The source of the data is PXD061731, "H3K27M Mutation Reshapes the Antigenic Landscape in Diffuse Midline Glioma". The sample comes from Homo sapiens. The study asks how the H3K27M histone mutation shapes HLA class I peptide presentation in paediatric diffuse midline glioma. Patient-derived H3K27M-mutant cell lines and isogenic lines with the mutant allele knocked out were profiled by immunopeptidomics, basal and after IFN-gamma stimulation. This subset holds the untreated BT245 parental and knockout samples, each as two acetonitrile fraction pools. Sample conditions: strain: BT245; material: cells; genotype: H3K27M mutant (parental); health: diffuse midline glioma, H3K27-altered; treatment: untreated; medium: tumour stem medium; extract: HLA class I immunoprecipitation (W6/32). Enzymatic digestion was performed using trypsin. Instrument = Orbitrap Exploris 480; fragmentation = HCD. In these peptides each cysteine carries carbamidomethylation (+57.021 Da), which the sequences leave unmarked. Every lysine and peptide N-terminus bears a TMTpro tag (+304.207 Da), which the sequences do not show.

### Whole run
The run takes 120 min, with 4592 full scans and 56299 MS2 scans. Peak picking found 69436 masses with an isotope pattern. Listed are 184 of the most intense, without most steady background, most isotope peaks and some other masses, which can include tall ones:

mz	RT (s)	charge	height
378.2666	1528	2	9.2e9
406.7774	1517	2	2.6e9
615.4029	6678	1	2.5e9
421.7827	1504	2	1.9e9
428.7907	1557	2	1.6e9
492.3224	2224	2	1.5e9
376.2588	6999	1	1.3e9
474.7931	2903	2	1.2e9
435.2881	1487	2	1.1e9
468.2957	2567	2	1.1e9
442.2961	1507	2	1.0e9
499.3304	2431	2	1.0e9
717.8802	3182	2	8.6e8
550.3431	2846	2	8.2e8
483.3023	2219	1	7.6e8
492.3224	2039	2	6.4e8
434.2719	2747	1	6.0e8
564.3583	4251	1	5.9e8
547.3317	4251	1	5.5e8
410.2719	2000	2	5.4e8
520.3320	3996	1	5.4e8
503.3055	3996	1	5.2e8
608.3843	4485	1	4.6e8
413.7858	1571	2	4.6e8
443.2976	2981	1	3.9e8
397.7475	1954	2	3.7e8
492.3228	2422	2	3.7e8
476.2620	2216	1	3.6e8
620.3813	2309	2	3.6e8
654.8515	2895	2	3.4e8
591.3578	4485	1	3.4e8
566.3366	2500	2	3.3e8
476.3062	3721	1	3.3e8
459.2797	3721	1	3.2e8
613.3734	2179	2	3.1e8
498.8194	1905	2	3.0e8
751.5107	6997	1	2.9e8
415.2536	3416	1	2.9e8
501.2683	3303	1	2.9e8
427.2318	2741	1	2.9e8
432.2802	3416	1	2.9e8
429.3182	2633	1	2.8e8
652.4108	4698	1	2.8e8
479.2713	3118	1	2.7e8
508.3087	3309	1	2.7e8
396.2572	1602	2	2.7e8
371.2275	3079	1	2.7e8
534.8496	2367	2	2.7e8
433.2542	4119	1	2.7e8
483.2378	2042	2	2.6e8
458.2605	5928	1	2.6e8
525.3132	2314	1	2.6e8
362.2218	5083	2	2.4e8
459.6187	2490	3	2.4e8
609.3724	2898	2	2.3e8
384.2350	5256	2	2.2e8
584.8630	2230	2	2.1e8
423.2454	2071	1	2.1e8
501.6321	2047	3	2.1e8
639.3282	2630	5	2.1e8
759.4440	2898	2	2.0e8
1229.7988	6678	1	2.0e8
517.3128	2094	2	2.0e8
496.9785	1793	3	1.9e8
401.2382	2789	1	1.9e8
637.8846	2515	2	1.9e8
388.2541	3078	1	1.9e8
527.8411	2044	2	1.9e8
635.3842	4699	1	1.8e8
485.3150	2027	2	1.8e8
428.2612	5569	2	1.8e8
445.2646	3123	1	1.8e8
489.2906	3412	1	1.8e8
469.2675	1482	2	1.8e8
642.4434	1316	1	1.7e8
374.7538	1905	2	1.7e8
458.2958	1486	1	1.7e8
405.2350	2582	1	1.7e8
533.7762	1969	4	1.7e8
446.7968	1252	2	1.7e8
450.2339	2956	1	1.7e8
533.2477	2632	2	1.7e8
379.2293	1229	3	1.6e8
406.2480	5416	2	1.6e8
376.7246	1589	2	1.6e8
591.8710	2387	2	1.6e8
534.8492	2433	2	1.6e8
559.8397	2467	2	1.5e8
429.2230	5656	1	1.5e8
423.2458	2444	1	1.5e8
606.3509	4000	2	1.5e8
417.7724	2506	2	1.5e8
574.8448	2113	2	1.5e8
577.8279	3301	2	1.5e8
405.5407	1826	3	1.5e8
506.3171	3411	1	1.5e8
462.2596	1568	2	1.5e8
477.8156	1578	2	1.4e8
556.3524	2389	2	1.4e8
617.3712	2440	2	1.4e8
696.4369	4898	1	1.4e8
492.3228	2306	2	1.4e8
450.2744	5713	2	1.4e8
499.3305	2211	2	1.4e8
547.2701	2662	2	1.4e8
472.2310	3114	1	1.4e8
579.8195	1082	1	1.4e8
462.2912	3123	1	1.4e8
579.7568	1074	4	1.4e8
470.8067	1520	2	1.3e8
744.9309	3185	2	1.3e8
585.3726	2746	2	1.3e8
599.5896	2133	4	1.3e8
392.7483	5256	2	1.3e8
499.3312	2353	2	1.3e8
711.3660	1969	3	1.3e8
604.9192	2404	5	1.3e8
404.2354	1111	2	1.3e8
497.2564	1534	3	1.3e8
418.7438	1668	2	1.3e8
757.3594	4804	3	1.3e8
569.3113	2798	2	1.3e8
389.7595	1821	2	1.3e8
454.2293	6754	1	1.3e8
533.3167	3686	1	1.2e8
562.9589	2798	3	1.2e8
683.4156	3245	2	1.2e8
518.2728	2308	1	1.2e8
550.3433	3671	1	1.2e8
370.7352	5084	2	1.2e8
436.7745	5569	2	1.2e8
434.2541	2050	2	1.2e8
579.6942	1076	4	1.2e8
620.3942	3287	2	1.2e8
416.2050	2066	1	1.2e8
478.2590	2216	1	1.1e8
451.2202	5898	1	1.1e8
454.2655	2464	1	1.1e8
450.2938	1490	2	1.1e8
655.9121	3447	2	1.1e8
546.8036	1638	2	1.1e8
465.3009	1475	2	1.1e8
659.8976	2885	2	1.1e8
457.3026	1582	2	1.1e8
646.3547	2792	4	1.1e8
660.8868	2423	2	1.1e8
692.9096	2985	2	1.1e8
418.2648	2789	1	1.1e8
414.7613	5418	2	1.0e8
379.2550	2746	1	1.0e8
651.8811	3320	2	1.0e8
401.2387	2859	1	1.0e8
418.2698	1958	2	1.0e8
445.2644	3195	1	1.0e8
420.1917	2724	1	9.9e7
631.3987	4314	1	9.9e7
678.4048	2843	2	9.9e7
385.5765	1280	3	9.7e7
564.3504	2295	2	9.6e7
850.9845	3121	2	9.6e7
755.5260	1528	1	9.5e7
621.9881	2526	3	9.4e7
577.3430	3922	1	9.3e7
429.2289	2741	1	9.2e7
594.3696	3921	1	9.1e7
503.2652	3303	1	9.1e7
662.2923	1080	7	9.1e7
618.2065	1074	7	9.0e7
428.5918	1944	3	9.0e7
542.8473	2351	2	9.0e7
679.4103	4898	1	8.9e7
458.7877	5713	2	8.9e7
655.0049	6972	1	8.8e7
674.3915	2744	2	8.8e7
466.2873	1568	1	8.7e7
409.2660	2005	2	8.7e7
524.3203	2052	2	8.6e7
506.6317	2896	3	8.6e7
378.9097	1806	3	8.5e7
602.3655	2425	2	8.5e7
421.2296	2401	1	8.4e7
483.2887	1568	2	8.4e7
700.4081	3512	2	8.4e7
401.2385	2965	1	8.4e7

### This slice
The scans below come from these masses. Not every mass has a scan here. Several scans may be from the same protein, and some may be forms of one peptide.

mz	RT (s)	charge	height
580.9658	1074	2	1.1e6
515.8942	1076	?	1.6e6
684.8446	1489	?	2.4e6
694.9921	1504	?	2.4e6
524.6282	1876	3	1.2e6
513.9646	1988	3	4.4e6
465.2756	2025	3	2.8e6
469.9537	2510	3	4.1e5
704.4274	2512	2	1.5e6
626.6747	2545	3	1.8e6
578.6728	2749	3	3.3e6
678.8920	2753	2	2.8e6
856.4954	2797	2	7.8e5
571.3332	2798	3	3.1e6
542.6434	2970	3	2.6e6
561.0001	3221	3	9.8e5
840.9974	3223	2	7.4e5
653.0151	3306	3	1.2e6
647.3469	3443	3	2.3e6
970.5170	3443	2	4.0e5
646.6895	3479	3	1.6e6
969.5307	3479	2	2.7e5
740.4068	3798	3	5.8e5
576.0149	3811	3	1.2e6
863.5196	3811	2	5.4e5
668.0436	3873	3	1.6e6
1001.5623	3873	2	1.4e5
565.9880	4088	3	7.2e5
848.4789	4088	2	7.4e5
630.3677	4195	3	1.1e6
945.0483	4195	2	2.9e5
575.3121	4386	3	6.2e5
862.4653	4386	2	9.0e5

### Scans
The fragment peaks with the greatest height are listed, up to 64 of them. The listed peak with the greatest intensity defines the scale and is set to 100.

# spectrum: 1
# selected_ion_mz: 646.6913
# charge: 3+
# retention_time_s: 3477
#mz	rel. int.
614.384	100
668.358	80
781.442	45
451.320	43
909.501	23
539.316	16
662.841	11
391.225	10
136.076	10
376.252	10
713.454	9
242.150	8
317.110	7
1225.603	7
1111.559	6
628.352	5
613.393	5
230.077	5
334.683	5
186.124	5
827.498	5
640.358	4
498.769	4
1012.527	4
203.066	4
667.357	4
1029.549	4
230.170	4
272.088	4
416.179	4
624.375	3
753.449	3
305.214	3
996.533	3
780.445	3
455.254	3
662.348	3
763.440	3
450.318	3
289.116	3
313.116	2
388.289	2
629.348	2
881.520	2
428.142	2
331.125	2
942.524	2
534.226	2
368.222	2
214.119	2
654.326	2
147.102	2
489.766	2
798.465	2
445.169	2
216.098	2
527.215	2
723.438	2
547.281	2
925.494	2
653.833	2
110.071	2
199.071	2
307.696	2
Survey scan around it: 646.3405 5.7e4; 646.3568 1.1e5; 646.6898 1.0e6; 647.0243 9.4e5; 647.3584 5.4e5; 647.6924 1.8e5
Explained peaks: 614.384 -> y2, 668.358 -> b3, 781.442 -> b4, 451.320 -> y1, 909.501 -> b5, 539.316 -> b2, 136.076 -> immonium Y, 376.252 -> b1, 713.454 -> y3, 242.150 -> int. LQ, 317.110 -> int. SDN, 1225.603 -> b8, 1111.559 -> b7, 230.077 -> int. DN, 186.124 -> int. NV-CO, 827.498 -> y4, 640.358 -> a3, 1012.527 -> y6-NH3, 203.066 -> int. SD, 1029.549 -> y6, 416.179 -> int. SDNV, 753.449 -> a4, 305.214 -> cleaved tag, 996.533 -> b6, 313.116 -> int. QSD-H2O, 331.125 -> int. QSD, 942.524 -> y5, 214.119 -> int. NV, 445.169 -> int. QSDN, 216.098 -> int. QS, 925.494 -> y5-NH3, 307.696 -> y2++
Assignment: AYELQSDNVYK (confidence 90%)
Protein: Nebulin (NEB, P20929)

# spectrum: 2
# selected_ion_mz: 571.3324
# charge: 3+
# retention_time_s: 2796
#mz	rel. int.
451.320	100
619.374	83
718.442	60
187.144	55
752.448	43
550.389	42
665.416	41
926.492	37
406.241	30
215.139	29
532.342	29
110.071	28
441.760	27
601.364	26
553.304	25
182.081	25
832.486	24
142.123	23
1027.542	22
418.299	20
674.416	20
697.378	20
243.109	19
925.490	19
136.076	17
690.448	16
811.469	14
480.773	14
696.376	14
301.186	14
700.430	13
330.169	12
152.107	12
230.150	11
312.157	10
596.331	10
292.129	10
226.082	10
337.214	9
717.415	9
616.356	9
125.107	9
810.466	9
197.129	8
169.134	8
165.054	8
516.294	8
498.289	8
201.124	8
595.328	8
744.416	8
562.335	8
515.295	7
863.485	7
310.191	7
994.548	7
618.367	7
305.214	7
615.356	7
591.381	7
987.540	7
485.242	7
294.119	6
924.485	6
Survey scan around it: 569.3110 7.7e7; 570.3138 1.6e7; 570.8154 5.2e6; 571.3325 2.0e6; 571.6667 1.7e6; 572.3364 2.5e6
Explained peaks: 451.320 -> y1, 619.374 -> b3, 718.442 -> b4, 752.448 -> y4, 550.389 -> y2, 665.416 -> y3, 532.342 -> b2, 601.364 -> b3-H2O, 832.486 -> b5, 418.299 -> b1, 243.109 -> int. NQ, 690.448 -> a4, 700.430 -> b4-H2O, 863.485 -> y5-NH3, 994.548 -> y6, 305.214 -> cleaved tag, 591.381 -> a3
Assignment: INSVNQSDVK (confidence 99%)
Protein: Nebulin (NEB, P20929)

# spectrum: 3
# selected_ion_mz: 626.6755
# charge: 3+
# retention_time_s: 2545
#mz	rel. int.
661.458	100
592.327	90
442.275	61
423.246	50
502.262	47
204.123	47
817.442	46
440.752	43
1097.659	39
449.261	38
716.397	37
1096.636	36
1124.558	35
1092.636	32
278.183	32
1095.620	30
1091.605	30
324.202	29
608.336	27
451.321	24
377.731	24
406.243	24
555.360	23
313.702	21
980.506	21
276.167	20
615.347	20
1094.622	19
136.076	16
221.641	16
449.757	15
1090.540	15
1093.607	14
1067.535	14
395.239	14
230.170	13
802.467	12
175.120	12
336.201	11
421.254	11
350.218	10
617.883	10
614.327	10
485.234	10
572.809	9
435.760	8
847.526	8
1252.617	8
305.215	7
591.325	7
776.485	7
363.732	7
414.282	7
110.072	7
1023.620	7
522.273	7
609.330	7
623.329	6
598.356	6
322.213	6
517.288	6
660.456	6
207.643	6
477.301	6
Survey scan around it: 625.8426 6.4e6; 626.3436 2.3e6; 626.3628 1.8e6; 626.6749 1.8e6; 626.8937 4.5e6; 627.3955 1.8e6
Explained peaks: 442.275 -> b1, 502.262 -> y4, 817.442 -> y7, 440.752 -> b6-H2O++, 716.397 -> y6, 1124.558 -> y10, 278.183 -> b2++, 377.731 -> b4++, 406.243 -> b5++, 555.360 -> b2, 313.702 -> b3++, 980.506 -> y8, 276.167 -> y2, 615.347 -> y5, 136.076 -> immonium Y, 221.641 -> b1++, 449.757 -> b6++, 1067.535 -> y9, 175.120 -> y1, 485.234 -> y4-NH3, 572.809 -> b8-H2O++, 1252.617 -> y11, 305.215 -> cleaved tag, 414.282 -> a1, 110.072 -> immonium H, 623.329 -> b9-H2O++
Assignment: HLAQGSYTTLPETR (confidence 99%)
Protein: Nebulin (NEB, P20929)

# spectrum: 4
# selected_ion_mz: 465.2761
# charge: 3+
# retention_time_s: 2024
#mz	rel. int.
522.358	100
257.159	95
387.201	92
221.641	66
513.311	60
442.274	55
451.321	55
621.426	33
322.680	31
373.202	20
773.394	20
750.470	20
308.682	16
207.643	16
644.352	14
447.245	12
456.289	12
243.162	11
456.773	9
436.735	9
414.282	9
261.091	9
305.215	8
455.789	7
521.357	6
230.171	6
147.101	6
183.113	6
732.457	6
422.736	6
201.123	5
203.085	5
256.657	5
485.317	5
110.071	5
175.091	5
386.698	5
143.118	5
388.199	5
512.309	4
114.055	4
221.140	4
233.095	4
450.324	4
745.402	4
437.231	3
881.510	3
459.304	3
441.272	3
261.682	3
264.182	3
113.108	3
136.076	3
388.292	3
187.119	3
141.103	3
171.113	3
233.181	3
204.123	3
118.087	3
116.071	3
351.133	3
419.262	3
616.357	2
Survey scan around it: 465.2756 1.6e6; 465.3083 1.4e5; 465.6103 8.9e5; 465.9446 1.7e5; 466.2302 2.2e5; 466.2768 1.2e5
Explained peaks: 522.358 -> y2, 257.159 -> b2++, 387.201 -> b4++, 221.641 -> b1++, 513.311 -> b2, 442.274 -> b1, 451.321 -> y1, 621.426 -> y3, 322.680 -> b3++, 773.394 -> b4, 750.470 -> y4, 644.352 -> b3, 436.735 -> b5++, 414.282 -> a1, 261.091 -> int. ME, 305.215 -> cleaved tag, 732.457 -> y4-H2O, 203.085 -> int. AM, 485.317 -> a2, 110.071 -> immonium H, 175.091 -> int. AM-CO, 143.118 -> int. VA-CO, 233.095 -> int. ME-CO, 745.402 -> a4, 437.231 -> b5++ M+1, 881.510 -> y5, 261.682 -> y2++, 171.113 -> int. VA, 616.357 -> a3
Assignment: HAMEVAK (confidence 99%)
Protein: Nebulin (NEB, P20929)

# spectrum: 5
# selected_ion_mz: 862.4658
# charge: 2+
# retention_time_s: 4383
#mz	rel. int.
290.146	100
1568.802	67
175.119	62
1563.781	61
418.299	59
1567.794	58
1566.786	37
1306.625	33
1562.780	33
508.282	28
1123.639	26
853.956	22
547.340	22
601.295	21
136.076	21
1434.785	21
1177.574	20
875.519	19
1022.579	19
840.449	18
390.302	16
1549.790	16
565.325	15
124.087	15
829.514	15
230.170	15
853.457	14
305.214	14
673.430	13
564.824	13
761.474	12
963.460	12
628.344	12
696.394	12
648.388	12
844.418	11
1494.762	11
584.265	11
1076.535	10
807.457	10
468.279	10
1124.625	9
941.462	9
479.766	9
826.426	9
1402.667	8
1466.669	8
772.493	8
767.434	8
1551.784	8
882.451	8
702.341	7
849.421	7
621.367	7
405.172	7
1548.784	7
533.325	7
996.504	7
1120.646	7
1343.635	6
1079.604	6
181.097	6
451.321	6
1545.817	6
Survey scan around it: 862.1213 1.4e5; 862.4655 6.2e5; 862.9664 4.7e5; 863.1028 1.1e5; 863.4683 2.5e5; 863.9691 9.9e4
Explained peaks: 290.146 -> y2, 175.119 -> y1, 418.299 -> b1, 1306.625 -> y11, 1123.639 -> b7, 853.956 -> prec-NH3++, 547.340 -> b2, 601.295 -> y5, 1434.785 -> b10, 1177.574 -> y10, 875.519 -> b5, 1022.579 -> b6, 390.302 -> a1, 1549.790 -> b11, 853.457 -> prec-H2O++, 305.214 -> cleaved tag, 761.474 -> b4, 963.460 -> y8, 648.388 -> b3, 584.265 -> y5-NH3, 1076.535 -> y9, 1124.625 -> b7 M+1, 702.341 -> y6, 849.421 -> y7, 405.172 -> y3
Assignment: IETLNFTPVDDR (confidence 99%)
Protein: Nebulin (NEB, P20929)

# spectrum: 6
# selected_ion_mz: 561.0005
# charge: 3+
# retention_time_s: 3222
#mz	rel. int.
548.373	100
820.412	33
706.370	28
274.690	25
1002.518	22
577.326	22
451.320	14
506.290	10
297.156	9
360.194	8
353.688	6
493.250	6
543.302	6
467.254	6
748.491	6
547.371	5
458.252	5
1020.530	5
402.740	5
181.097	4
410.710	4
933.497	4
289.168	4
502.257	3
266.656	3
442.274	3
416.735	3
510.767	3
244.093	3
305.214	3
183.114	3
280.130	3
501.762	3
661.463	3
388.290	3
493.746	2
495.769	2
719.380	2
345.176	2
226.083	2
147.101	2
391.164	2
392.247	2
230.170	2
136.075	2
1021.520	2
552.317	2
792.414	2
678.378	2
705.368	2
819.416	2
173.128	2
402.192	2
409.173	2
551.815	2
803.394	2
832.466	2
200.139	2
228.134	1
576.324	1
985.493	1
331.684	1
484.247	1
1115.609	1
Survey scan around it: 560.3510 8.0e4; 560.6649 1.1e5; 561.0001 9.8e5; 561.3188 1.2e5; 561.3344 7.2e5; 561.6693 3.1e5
Explained peaks: 548.373 -> y2, 820.412 -> b5, 706.370 -> b4, 274.690 -> y2++, 1002.518 -> b7-H2O, 577.326 -> b3, 451.320 -> y1, 506.290 -> b2, 748.491 -> y4, 1020.530 -> b7, 933.497 -> b6, 244.093 -> int. EN, 305.214 -> cleaved tag, 661.463 -> y3, 226.083 -> int. EN-H2O, 392.247 -> b1, 1021.520 -> b7 M+1, 792.414 -> a5, 678.378 -> a4, 803.394 -> b5-NH3, 200.139 -> int. NI-CO, 228.134 -> int. NI, 1115.609 -> b8-H2O
Assignment: SNAENISIPK (confidence 99%)
Protein: Nebulin (NEB, P20929)

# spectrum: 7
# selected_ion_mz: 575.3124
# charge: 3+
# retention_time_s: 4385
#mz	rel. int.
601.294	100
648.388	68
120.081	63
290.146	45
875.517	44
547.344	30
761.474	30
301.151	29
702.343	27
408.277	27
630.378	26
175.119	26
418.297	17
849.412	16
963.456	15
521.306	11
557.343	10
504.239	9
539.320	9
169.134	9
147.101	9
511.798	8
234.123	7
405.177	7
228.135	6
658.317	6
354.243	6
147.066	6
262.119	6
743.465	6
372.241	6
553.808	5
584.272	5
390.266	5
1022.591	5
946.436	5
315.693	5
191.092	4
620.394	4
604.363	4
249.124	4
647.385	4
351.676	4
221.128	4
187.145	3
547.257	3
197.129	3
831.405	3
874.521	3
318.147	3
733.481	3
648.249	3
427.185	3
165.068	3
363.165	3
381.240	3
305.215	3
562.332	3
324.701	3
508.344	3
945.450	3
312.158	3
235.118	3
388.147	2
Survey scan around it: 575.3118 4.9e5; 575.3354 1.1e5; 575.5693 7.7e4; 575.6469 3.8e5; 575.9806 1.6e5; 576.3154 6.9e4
Same neutral mass as scan 5, in a different charge state and at about the same time. Shared peaks include that scan's b6, y1, y2, y3, y5, y6, y7 and y8.
Explained peaks: 601.294 -> y5, 648.388 -> b3, 120.081 -> immonium F, 290.146 -> y2, 875.517 -> b5, 547.344 -> b2, 761.474 -> b4, 301.151 -> y5++, 702.343 -> y6, 630.378 -> b3-H2O, 175.119 -> y1, 418.297 -> b1, 849.412 -> y7, 963.456 -> y8, 504.239 -> y4, 169.134 -> int. PV-CO, 234.123 -> int. NF-CO, 405.177 -> y3, 228.135 -> int. LN, 262.119 -> int. NF, 743.465 -> b4-H2O, 584.272 -> y5-NH3, 1022.591 -> b6, 946.436 -> y8-NH3, 620.394 -> a3, 249.124 -> int. FT, 351.676 -> y6++, 221.128 -> int. FT-CO, 197.129 -> int. PV, 831.405 -> y7-H2O, 733.481 -> a4, 427.185 -> int. PVDD, 363.165 -> int. NFT, 305.215 -> cleaved tag, 945.450 -> y8-H2O, 312.158 -> int. PVD, 388.147 -> y3-NH3
Assignment: IETLNFTPVDDR (confidence 99%)
Protein: Nebulin (NEB, P20929)

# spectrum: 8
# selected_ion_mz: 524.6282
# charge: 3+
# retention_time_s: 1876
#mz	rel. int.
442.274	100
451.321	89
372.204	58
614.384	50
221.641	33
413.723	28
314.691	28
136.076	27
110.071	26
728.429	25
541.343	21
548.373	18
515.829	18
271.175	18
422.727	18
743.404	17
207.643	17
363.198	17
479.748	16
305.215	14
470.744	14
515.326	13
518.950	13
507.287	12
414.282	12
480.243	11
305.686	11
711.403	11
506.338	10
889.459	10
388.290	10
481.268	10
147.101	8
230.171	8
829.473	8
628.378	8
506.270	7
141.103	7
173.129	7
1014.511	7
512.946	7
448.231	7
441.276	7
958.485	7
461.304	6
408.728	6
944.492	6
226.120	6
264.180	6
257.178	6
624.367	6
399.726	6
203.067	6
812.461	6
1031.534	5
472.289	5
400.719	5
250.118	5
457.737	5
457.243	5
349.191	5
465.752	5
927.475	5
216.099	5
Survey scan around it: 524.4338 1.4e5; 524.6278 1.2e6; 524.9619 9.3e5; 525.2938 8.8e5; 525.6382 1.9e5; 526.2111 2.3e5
Explained peaks: 442.274 -> b1, 451.321 -> y1, 372.204 -> b4++, 614.384 -> y2, 221.641 -> b1++, 413.723 -> b5-H2O++, 314.691 -> b3++, 136.076 -> immonium Y, 110.071 -> immonium H, 728.429 -> y3, 541.343 -> b2, 271.175 -> b2++, 422.727 -> b5++, 743.404 -> b4, 363.198 -> b4-H2O++, 479.748 -> b6++, 305.215 -> cleaved tag, 470.744 -> b6-H2O++, 518.950 -> prec-NH3+++, 414.282 -> a1, 480.243 -> b6++ M+1, 305.686 -> b3-H2O++, 711.403 -> y3-NH3, 829.473 -> y4, 628.378 -> b3, 1014.511 -> y6-NH3, 958.485 -> b6, 944.492 -> y5, 203.067 -> int. SD, 1031.534 -> y6, 927.475 -> y5-NH3, 216.099 -> int. TN
Assignment: HVSDTNYK (confidence 99%)
Protein: Nebulin (NEB, P20929)

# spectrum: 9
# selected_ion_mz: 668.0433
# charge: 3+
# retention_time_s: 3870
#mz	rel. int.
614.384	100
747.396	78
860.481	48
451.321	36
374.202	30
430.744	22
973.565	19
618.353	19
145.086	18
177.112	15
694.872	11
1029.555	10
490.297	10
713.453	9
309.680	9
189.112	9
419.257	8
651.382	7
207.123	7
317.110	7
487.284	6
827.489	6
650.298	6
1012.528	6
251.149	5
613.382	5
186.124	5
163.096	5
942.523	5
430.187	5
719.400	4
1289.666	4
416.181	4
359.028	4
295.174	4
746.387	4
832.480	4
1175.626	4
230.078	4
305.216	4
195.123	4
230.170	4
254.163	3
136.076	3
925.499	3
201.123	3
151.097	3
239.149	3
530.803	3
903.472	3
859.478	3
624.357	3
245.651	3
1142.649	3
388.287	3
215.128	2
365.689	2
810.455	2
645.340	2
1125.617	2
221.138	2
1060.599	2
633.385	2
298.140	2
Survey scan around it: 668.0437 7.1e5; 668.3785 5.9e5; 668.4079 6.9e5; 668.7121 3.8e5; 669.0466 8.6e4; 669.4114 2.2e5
Explained peaks: 614.384 -> y2, 747.396 -> b4, 860.481 -> b5, 451.321 -> y1, 973.565 -> b6, 618.353 -> b3, 1029.555 -> y6, 490.297 -> b2, 713.453 -> y3, 419.257 -> b1, 317.110 -> int. SDN, 827.489 -> y4, 1012.528 -> y6-NH3, 942.523 -> y5, 430.187 -> int. LSDN, 719.400 -> a4, 1289.666 -> b9, 416.181 -> int. SDNV, 832.480 -> a5, 1175.626 -> b8, 230.078 -> int. DN, 305.216 -> cleaved tag, 136.076 -> immonium Y, 925.499 -> y5-NH3, 201.123 -> int. LS, 1142.649 -> y7, 1125.617 -> y7-NH3, 1060.599 -> b7
Assignment: NAQEILSDNVYK (confidence 99%)
Protein: Nebulin (NEB, P20929)

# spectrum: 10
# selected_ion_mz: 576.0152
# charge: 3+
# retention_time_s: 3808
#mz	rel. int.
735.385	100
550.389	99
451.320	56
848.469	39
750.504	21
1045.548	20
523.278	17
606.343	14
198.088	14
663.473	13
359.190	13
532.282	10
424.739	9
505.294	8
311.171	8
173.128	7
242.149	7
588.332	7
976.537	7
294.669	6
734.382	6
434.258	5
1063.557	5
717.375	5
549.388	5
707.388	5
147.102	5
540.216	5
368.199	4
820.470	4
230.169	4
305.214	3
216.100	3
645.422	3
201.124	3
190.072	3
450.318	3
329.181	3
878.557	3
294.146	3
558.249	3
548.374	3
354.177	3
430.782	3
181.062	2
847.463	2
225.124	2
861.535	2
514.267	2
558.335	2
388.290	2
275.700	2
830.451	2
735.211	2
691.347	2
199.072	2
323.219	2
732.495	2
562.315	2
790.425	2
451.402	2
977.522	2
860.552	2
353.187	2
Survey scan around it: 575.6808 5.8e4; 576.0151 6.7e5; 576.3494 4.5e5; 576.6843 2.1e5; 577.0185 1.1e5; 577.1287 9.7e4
Explained peaks: 735.385 -> b4, 550.389 -> y2, 451.320 -> y1, 848.469 -> b5, 750.504 -> y4, 1045.548 -> b7-H2O, 606.343 -> b3, 198.088 -> int. QS-H2O, 663.473 -> y3, 505.294 -> b2, 311.171 -> int. LQS-H2O, 173.128 -> int. SI-CO, 242.149 -> int. LQ, 588.332 -> b3-H2O, 976.537 -> b6, 434.258 -> b1, 1063.557 -> b7, 717.375 -> b4-H2O, 707.388 -> a4, 820.470 -> a5, 305.214 -> cleaved tag, 216.100 -> int. QS, 201.124 -> int. SI, 329.181 -> int. LQS, 878.557 -> y5, 430.782 -> y5-H2O++, 861.535 -> y5-NH3, 275.700 -> y2++, 830.451 -> b5-H2O, 732.495 -> y4-H2O, 860.552 -> y5-H2O
Assignment: EATELQSIVK (confidence 99%)
Protein: Nebulin (NEB, P20929)

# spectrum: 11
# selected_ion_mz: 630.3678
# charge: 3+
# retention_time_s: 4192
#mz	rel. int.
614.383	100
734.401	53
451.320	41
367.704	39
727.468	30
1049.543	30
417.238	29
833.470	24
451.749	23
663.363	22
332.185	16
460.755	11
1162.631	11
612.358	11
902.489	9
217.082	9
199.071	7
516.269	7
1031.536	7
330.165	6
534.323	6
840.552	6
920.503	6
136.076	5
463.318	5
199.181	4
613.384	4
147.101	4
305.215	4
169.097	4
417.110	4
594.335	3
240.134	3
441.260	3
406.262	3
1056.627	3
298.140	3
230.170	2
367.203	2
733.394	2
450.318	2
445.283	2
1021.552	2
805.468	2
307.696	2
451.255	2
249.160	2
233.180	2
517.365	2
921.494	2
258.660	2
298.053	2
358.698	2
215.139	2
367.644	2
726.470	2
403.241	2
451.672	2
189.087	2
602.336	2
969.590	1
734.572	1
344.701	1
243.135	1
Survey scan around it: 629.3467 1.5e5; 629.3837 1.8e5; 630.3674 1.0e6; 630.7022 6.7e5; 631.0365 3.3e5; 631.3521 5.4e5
Explained peaks: 614.383 -> y2, 734.401 -> b4, 451.320 -> y1, 727.468 -> y3, 1049.543 -> b7, 833.470 -> b5, 663.363 -> b3, 1162.631 -> b8, 902.489 -> b6-H2O, 217.082 -> int. SE, 199.071 -> int. SE-H2O, 1031.536 -> b7-H2O, 330.165 -> int. SEL, 534.323 -> b2, 840.552 -> y4, 920.503 -> b6, 136.076 -> immonium Y, 305.215 -> cleaved tag, 406.262 -> b1, 1056.627 -> y6, 1021.552 -> a7, 805.468 -> a5, 307.696 -> y2++, 921.494 -> b6 M+1, 215.139 -> int. EL-CO, 189.087 -> int. SE-CO, 969.590 -> y5, 243.135 -> int. EL
Assignment: TQEAVSELIYK (confidence 99%)
Protein: Nebulin (NEB, P20929)

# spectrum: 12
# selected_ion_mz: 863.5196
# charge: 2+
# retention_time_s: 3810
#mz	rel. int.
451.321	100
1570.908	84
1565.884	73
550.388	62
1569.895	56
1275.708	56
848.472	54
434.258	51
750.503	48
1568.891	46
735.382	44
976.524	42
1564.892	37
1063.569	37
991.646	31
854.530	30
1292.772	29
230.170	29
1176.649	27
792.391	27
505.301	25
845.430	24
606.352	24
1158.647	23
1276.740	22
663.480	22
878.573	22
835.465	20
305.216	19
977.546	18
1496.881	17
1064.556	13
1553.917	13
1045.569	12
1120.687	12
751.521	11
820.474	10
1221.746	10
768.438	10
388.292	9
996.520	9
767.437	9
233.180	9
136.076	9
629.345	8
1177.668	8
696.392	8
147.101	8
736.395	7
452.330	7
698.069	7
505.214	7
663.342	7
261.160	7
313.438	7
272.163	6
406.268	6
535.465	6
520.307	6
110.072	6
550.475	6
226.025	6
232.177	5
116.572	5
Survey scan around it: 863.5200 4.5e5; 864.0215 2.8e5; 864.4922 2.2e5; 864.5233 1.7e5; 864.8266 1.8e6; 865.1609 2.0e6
Same neutral mass as scan 10, in a different charge state and at about the same time. Shared peaks include that scan's b5, b6, b7, y1, y2, y3, y4 and y5.
Explained peaks: 451.321 -> y1, 550.388 -> y2, 1275.708 -> b9, 848.472 -> b5, 434.258 -> b1, 750.503 -> y4, 735.382 -> b4, 976.524 -> b6, 1063.569 -> b7, 991.646 -> y6, 854.530 -> prec-H2O++, 1292.772 -> y9, 1176.649 -> b8, 505.301 -> b2, 606.352 -> b3, 1158.647 -> b8-H2O, 663.480 -> y3, 878.573 -> y5, 305.216 -> cleaved tag, 1064.556 -> b7 M+1, 1045.569 -> b7-H2O, 1120.687 -> y7, 820.474 -> a5, 1221.746 -> y8, 1177.668 -> b8 M+1, 736.395 -> b4 M+1, 452.330 -> y1 M+1, 406.268 -> a1
Assignment: EATELQSIVK (confidence 99%)
Protein: Nebulin (NEB, P20929)

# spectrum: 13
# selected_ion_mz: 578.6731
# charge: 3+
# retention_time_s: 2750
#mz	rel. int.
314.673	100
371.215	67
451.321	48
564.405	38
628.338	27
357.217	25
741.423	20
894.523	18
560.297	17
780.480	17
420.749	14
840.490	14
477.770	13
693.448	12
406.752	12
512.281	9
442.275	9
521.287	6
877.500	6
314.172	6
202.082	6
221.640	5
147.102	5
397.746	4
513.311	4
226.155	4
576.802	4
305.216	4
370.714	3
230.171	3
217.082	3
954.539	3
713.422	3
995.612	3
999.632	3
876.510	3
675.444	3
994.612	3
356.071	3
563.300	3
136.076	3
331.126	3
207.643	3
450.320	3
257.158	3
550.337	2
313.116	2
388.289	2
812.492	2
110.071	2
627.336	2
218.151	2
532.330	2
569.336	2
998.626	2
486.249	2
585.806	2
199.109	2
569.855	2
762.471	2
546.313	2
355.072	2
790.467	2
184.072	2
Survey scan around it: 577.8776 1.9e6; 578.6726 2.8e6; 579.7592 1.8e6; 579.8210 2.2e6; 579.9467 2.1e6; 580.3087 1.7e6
Explained peaks: 314.673 -> b3++, 371.215 -> b4++, 451.321 -> y1, 564.405 -> y2, 628.338 -> b3, 741.423 -> b4, 894.523 -> y5, 780.480 -> y4, 420.749 -> b5++, 840.490 -> b5, 477.770 -> b6++, 693.448 -> y3, 512.281 -> b7-H2O++, 442.275 -> b1, 521.287 -> b7++, 877.500 -> y5-NH3, 202.082 -> int. NS, 221.640 -> b1++, 513.311 -> b2, 576.802 -> b8-H2O++, 305.216 -> cleaved tag, 217.082 -> int. SE, 954.539 -> b6, 713.422 -> a4, 876.510 -> y5-H2O, 675.444 -> y3-H2O, 331.126 -> int. NSE, 257.158 -> b2++, 313.116 -> int. NSE-H2O, 812.492 -> a5, 110.071 -> immonium H, 585.806 -> b8++, 762.471 -> y4-H2O, 184.072 -> int. NS-H2O
Assignment: HADLVNSELK (confidence 99%)
Protein: Nebulin (NEB, P20929)

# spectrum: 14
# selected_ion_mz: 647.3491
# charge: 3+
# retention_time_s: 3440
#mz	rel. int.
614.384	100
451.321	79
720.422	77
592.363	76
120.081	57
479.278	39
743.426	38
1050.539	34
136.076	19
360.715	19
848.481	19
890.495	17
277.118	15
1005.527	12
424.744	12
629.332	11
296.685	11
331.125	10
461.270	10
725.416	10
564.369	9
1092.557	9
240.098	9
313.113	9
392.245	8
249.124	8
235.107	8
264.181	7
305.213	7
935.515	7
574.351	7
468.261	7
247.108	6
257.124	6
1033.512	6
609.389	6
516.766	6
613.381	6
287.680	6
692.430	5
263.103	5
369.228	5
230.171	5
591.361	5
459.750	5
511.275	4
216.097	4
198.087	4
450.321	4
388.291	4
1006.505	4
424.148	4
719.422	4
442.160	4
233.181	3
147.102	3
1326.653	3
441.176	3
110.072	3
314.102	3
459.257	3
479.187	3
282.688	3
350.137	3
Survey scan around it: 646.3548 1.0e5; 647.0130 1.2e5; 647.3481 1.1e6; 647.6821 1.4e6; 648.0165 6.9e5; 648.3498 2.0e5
Explained peaks: 614.384 -> y2, 451.321 -> y1, 720.422 -> b4, 592.363 -> b3, 120.081 -> immonium F, 479.278 -> b2, 743.426 -> y3, 1050.539 -> b7, 136.076 -> immonium Y, 848.481 -> b5, 890.495 -> y4, 277.118 -> int. FE, 1005.527 -> y5, 331.125 -> int. QSD, 461.270 -> b2-H2O, 725.416 -> y3-H2O, 564.369 -> a3, 1092.557 -> y6, 313.113 -> int. QSD-H2O, 392.245 -> b1, 249.124 -> int. FE-CO, 235.107 -> int. DF-CO, 305.213 -> cleaved tag, 935.515 -> b6, 574.351 -> b3-H2O, 257.124 -> int. QQ, 1033.512 -> b7-NH3, 692.430 -> a4, 263.103 -> int. DF, 216.097 -> int. QS, 198.087 -> int. QS-H2O, 1326.653 -> b9, 350.137 -> int. SDF
Assignment: SSLQQSDFEYK (confidence 99%)
Protein: Nebulin (NEB, P20929)

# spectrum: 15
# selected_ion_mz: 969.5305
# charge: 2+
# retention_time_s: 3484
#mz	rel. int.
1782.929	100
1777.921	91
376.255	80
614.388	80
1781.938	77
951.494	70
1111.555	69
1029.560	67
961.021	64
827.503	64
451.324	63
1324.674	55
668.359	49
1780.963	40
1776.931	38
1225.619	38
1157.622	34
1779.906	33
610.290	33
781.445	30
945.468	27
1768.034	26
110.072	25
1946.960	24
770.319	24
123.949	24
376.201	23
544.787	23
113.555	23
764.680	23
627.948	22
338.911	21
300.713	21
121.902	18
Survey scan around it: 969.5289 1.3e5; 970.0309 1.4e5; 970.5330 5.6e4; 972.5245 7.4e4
The same neutral mass as scan 1, at another charge and at about the same time. The peaks in common include scan 1's b3, b4, b7, b8, y1, y2, y4 and y6.
Explained peaks: 376.255 -> b1, 614.388 -> y2, 1111.555 -> b7, 1029.560 -> y6, 961.021 -> prec-NH3++, 827.503 -> y4, 451.324 -> y1, 1324.674 -> b9, 668.359 -> b3, 1225.619 -> b8, 1157.622 -> y7, 781.445 -> b4
Assignment: AYELQSDNVYK (confidence 99%)
Protein: Nebulin (NEB, P20929)

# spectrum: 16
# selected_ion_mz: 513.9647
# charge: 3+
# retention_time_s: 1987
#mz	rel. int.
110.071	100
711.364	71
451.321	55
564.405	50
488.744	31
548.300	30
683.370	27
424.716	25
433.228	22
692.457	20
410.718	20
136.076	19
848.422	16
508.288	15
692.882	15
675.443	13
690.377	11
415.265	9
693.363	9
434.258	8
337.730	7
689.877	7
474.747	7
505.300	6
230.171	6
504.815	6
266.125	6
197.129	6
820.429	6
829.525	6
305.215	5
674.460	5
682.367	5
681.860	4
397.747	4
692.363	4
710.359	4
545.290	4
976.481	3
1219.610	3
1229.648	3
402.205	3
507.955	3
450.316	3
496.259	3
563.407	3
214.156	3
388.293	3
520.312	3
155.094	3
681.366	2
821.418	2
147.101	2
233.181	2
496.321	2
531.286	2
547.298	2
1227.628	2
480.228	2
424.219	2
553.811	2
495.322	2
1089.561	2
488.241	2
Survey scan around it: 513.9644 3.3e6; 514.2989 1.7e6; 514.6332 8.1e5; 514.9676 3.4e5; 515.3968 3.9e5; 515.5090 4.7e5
Explained peaks: 110.071 -> immonium H, 711.364 -> b3, 451.321 -> y1, 564.405 -> y2, 488.744 -> b5++, 548.300 -> b2, 683.370 -> a3, 424.716 -> b4++, 692.457 -> y3, 136.076 -> immonium Y, 848.422 -> b4, 508.288 -> prec-NH3+++, 675.443 -> y3-NH3, 415.265 -> y4++, 434.258 -> b1, 266.125 -> int. HQ, 820.429 -> a4, 829.525 -> y4, 305.215 -> cleaved tag, 674.460 -> y3-H2O, 545.290 -> b6++, 976.481 -> b5, 821.418 -> a4 M+1, 480.228 -> b5-NH3++, 1089.561 -> b6
Assignment: ENYHQIK (confidence 99%)
Protein: Nebulin (NEB, P20929)

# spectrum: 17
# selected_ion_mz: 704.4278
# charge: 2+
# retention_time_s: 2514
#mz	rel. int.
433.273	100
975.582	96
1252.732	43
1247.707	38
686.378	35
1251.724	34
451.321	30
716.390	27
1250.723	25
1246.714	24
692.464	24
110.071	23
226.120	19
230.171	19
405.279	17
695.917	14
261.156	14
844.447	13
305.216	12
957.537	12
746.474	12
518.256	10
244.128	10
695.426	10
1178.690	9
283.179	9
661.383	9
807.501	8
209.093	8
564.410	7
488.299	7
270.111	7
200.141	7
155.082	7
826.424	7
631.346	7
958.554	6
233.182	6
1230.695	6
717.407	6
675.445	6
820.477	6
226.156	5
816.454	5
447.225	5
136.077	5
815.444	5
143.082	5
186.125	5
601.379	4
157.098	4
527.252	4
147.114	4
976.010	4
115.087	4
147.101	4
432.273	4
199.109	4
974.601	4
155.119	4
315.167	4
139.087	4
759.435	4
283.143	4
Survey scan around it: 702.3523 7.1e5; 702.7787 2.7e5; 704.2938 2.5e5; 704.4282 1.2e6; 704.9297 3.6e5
Explained peaks: 433.273 -> b1, 975.582 -> y6, 451.321 -> y1, 716.390 -> b4, 692.464 -> y3, 405.279 -> a1, 695.917 -> prec-NH3++, 844.447 -> b5, 305.216 -> cleaved tag, 957.537 -> b6, 695.426 -> prec-H2O++, 807.501 -> y4, 564.410 -> y2, 488.299 -> y6++, 958.554 -> y6-NH3, 675.445 -> y3-NH3, 816.454 -> a5
Assignment: QPADQLK (confidence 99%)
Protein: Nebulin (NEB, P20929)

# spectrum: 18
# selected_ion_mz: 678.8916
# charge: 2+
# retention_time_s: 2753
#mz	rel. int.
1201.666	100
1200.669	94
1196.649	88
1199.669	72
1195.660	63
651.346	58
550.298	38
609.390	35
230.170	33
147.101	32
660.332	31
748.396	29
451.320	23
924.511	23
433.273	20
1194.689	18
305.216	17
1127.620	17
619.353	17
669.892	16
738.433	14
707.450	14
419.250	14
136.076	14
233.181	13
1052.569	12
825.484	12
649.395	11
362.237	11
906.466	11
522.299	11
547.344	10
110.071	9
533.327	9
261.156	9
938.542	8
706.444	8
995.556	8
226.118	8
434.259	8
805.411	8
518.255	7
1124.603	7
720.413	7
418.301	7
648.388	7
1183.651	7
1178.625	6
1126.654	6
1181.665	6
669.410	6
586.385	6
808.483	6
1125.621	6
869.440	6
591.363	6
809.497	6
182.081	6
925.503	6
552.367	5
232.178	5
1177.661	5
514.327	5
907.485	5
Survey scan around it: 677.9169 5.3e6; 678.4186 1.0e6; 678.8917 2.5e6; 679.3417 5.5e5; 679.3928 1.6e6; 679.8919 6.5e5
Explained peaks: 609.390 -> y3, 748.396 -> b4, 451.320 -> y1, 924.511 -> y5, 433.273 -> b2, 305.216 -> cleaved tag, 619.353 -> b3, 669.892 -> prec-H2O++, 738.433 -> y4, 362.237 -> b1, 906.466 -> b6, 995.556 -> y6, 805.411 -> b5, 720.413 -> y4-H2O, 591.363 -> a3, 925.503 -> y5 M+1, 552.367 -> y2, 907.485 -> y5-NH3
Assignment: GAWEGTK (confidence 99%)
Protein: Nebulin (NEB, P20929)

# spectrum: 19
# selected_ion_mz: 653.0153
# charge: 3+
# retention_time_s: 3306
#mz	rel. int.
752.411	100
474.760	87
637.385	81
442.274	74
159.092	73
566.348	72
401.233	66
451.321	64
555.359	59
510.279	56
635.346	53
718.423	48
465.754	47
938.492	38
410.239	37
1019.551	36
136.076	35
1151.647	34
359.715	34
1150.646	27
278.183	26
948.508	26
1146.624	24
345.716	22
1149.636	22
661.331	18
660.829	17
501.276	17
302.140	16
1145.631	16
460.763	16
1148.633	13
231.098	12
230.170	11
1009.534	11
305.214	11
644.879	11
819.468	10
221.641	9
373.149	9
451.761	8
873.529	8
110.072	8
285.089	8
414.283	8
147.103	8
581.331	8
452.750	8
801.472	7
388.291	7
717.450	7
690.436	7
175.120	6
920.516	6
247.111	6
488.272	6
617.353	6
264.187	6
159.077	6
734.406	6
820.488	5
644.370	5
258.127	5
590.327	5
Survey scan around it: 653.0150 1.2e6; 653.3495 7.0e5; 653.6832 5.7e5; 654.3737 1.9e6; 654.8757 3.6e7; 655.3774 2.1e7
Explained peaks: 752.411 -> y4, 474.760 -> b5++, 637.385 -> y3, 442.274 -> b1, 159.092 -> immonium W, 566.348 -> y2, 401.233 -> b4-H2O++, 451.321 -> y1, 555.359 -> b2, 510.279 -> b6++, 718.423 -> b3, 465.754 -> b5-H2O++, 938.492 -> y5, 410.239 -> b4++, 1019.551 -> b6, 136.076 -> immonium Y, 359.715 -> b3++, 278.183 -> b2++, 948.508 -> b5, 661.331 -> b8++ M+1, 660.829 -> b8++, 501.276 -> b6-H2O++, 302.140 -> int. TEA, 231.098 -> int. TE, 1009.534 -> y6, 305.214 -> cleaved tag, 819.468 -> b4, 221.641 -> b1++, 373.149 -> int. AWD, 110.072 -> immonium H, 414.283 -> a1, 920.516 -> a5, 734.406 -> y4-H2O, 258.127 -> int. AW
Assignment: HLYTEAWDADK (confidence 99%)
Protein: Nebulin (NEB, P20929)

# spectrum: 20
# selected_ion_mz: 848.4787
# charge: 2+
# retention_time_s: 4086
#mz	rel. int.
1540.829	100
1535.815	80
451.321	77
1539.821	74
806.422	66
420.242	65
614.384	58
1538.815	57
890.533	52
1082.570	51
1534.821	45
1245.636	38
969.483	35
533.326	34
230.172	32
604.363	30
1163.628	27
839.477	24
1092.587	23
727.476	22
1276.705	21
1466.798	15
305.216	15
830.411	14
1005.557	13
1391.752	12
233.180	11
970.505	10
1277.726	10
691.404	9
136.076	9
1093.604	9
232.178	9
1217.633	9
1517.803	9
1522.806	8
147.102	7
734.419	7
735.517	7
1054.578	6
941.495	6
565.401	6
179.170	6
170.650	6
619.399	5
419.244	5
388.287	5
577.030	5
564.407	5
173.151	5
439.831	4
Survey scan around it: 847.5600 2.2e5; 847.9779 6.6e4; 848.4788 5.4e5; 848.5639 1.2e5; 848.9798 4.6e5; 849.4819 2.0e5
Explained peaks: 451.321 -> y1, 806.422 -> b5, 420.242 -> b1, 614.384 -> y2, 890.533 -> y4, 1082.570 -> b7, 1245.636 -> b8, 969.483 -> b6, 533.326 -> b2, 604.363 -> b3, 1163.628 -> y7, 839.477 -> prec-H2O++, 1092.587 -> y6, 727.476 -> y3, 1276.705 -> y8, 305.216 -> cleaved tag, 1005.557 -> y5, 1277.726 -> y8 M+1, 136.076 -> immonium Y, 1093.604 -> y6 M+1, 1217.633 -> a8, 1054.578 -> a7, 941.495 -> a6
Assignment: DIASDYLYK (confidence 99%)
Protein: Nebulin (NEB, P20929)

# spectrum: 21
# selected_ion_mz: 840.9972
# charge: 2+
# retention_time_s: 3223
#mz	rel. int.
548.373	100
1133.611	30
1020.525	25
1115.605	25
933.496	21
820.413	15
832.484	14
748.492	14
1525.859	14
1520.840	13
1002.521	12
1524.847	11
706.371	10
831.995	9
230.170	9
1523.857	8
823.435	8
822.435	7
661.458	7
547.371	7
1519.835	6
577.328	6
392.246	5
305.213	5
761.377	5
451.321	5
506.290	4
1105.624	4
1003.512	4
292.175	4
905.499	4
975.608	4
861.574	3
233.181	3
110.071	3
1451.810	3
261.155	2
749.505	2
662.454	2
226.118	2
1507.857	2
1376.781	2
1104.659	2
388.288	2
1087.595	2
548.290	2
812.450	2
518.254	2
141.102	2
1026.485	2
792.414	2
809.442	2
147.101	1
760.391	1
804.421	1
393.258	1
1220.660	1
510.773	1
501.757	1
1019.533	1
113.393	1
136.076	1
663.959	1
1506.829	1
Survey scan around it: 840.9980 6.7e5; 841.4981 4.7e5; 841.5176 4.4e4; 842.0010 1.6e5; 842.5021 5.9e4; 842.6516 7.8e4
The same neutral mass as scan 6, at another charge and at about the same time. Recurring here: that scan's b4, b5, b6, b7, y1, y2, y3 and y4.
Explained peaks: 548.373 -> y2, 1133.611 -> b8, 1020.525 -> b7, 1115.605 -> b8-H2O, 933.496 -> b6, 820.413 -> b5, 832.484 -> prec-NH3++, 748.492 -> y4, 1002.521 -> b7-H2O, 706.371 -> b4, 831.995 -> prec-H2O++, 661.458 -> y3, 577.328 -> b3, 392.246 -> b1, 305.213 -> cleaved tag, 451.321 -> y1, 506.290 -> b2, 1105.624 -> a8, 1003.512 -> b7-NH3, 905.499 -> a6, 975.608 -> y6, 861.574 -> y5, 749.505 -> y4 M+1, 662.454 -> y3 M+1, 1104.659 -> y7, 792.414 -> a5
Assignment: SNAENISIPK (confidence 99%)
Protein: Nebulin (NEB, P20929)

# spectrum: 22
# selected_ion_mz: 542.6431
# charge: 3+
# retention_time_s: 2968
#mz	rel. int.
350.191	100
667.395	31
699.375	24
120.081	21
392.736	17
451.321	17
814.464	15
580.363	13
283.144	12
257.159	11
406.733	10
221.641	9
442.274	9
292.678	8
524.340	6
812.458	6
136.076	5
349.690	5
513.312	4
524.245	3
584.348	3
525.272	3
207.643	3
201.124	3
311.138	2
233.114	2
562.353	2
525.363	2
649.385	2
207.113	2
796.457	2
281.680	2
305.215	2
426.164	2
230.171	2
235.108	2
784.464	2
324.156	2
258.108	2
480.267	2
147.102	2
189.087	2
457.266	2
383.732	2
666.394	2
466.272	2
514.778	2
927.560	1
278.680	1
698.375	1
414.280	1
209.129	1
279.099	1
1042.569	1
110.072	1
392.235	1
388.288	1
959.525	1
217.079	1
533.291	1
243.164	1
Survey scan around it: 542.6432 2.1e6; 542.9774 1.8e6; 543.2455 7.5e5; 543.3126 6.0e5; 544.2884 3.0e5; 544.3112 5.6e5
Explained peaks: 350.191 -> b4++, 667.395 -> y3, 699.375 -> b4, 120.081 -> immonium F, 451.321 -> y1, 814.464 -> y4, 580.363 -> y2, 257.159 -> b2++, 406.733 -> b5++, 221.641 -> b1++, 442.274 -> b1, 292.678 -> b3++, 812.458 -> b5, 513.312 -> b2, 584.348 -> b3, 562.353 -> y2-H2O, 649.385 -> y3-H2O, 207.113 -> int. FS-CO, 796.457 -> y4-H2O, 281.680 -> y2-H2O++, 305.215 -> cleaved tag, 235.108 -> int. FS, 784.464 -> a5, 258.108 -> int. AAD, 480.267 -> b6++, 189.087 -> int. SE-CO, 514.778 -> b7-H2O++, 414.280 -> a1, 1042.569 -> y6, 110.072 -> immonium H, 959.525 -> b6, 217.079 -> int. SE
Assignment: HAADIFSEK (confidence 99%)
Protein: Nebulin (NEB, P20929)

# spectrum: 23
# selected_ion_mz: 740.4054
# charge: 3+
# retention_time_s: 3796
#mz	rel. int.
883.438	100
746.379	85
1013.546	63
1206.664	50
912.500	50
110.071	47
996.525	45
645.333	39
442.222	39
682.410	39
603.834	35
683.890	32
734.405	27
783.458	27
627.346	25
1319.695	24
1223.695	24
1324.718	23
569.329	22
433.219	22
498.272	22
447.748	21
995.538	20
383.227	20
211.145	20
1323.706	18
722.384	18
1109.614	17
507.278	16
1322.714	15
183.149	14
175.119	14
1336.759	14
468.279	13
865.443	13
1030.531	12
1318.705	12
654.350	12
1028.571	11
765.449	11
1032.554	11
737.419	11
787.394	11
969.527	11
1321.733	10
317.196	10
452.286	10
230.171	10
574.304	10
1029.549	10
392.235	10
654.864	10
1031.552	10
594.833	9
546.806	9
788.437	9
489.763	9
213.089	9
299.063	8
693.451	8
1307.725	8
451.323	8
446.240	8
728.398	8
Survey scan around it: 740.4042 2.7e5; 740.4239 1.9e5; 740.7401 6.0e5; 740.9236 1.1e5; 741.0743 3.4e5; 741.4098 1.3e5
Explained peaks: 883.438 -> y8, 746.379 -> y7, 1013.546 -> b6, 1206.664 -> y11, 912.500 -> b5, 110.071 -> immonium H, 996.525 -> y9, 645.333 -> y6, 442.222 -> y8++, 682.410 -> b3, 603.834 -> y11++, 734.405 -> prec-H2O+++, 783.458 -> b4, 1223.695 -> b8, 569.329 -> b2, 433.219 -> y8-H2O++, 995.538 -> b6-H2O, 211.145 -> int. PL, 1109.614 -> y10, 183.149 -> int. PL-CO, 175.119 -> y1, 1336.759 -> b9, 468.279 -> b1, 865.443 -> y8-H2O, 654.350 -> y12++, 765.449 -> b4-H2O, 737.419 -> b10++, 317.196 -> y3, 574.304 -> y5, 594.833 -> y11-H2O++, 546.806 -> y10-NH3++, 489.763 -> y9-H2O++, 1307.725 -> y12, 446.240 -> y4
Assignment: YTLTETPLLHTAQEAAR (confidence 99%)
Protein: Nebulin (NEB, P20929)

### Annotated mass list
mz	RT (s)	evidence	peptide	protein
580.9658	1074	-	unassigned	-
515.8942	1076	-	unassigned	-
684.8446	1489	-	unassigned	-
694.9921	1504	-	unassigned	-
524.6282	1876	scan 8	HVSDTNYK	NEB
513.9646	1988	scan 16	ENYHQIK	NEB
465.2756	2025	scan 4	HAMEVAK	NEB
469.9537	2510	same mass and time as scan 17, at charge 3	QPADQLK	NEB
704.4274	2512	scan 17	QPADQLK	NEB
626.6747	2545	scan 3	HLAQGSYTTLPETR	NEB
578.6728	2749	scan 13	HADLVNSELK	NEB
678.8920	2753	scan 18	GAWEGTK	NEB
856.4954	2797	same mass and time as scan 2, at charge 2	INSVNQSDVK	NEB
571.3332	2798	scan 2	INSVNQSDVK	NEB
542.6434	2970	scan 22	HAADIFSEK	NEB
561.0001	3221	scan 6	SNAENISIPK	NEB
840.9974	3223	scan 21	SNAENISIPK	NEB
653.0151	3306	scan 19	HLYTEAWDADK	NEB
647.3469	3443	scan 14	SSLQQSDFEYK	NEB
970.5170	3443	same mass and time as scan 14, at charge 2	SSLQQSDFEYK	NEB
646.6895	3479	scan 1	AYELQSDNVYK	NEB
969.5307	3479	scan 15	AYELQSDNVYK	NEB
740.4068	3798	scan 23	YTLTETPLLHTAQEAAR	NEB
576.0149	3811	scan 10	EATELQSIVK	NEB
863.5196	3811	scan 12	EATELQSIVK	NEB
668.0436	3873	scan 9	NAQEILSDNVYK	NEB
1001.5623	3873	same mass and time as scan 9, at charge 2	NAQEILSDNVYK	NEB
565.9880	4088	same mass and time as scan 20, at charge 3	DIASDYLYK	NEB
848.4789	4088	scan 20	DIASDYLYK	NEB
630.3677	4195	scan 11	TQEAVSELIYK	NEB
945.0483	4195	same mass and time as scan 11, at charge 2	TQEAVSELIYK	NEB
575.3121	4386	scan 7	IETLNFTPVDDR	NEB
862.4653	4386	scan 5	IETLNFTPVDDR	NEB

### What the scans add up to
- Scans 1, 2, 3, 4, 5, 6, 7, 8, 9, 10, 11, 12, 13, 14, 15, 16, 17, 18, 19, 20, 21, 22 and 23: 19 peptides of Nebulin (NEB, P20929). These scans cover residues 3907-3913, 3936-3946, 4488-4496, 5629-5638, 5804-5814, 5838-5846, 5852-5863, 5892-5908, 6115-6124, 6162-6168, 6186-6195, 6290-6301, 6372-6378, 6748-6758, 7274-7284, 7360-7373, 7384-7391, 7414-7420 and 7593-7602 of its 8525 residues.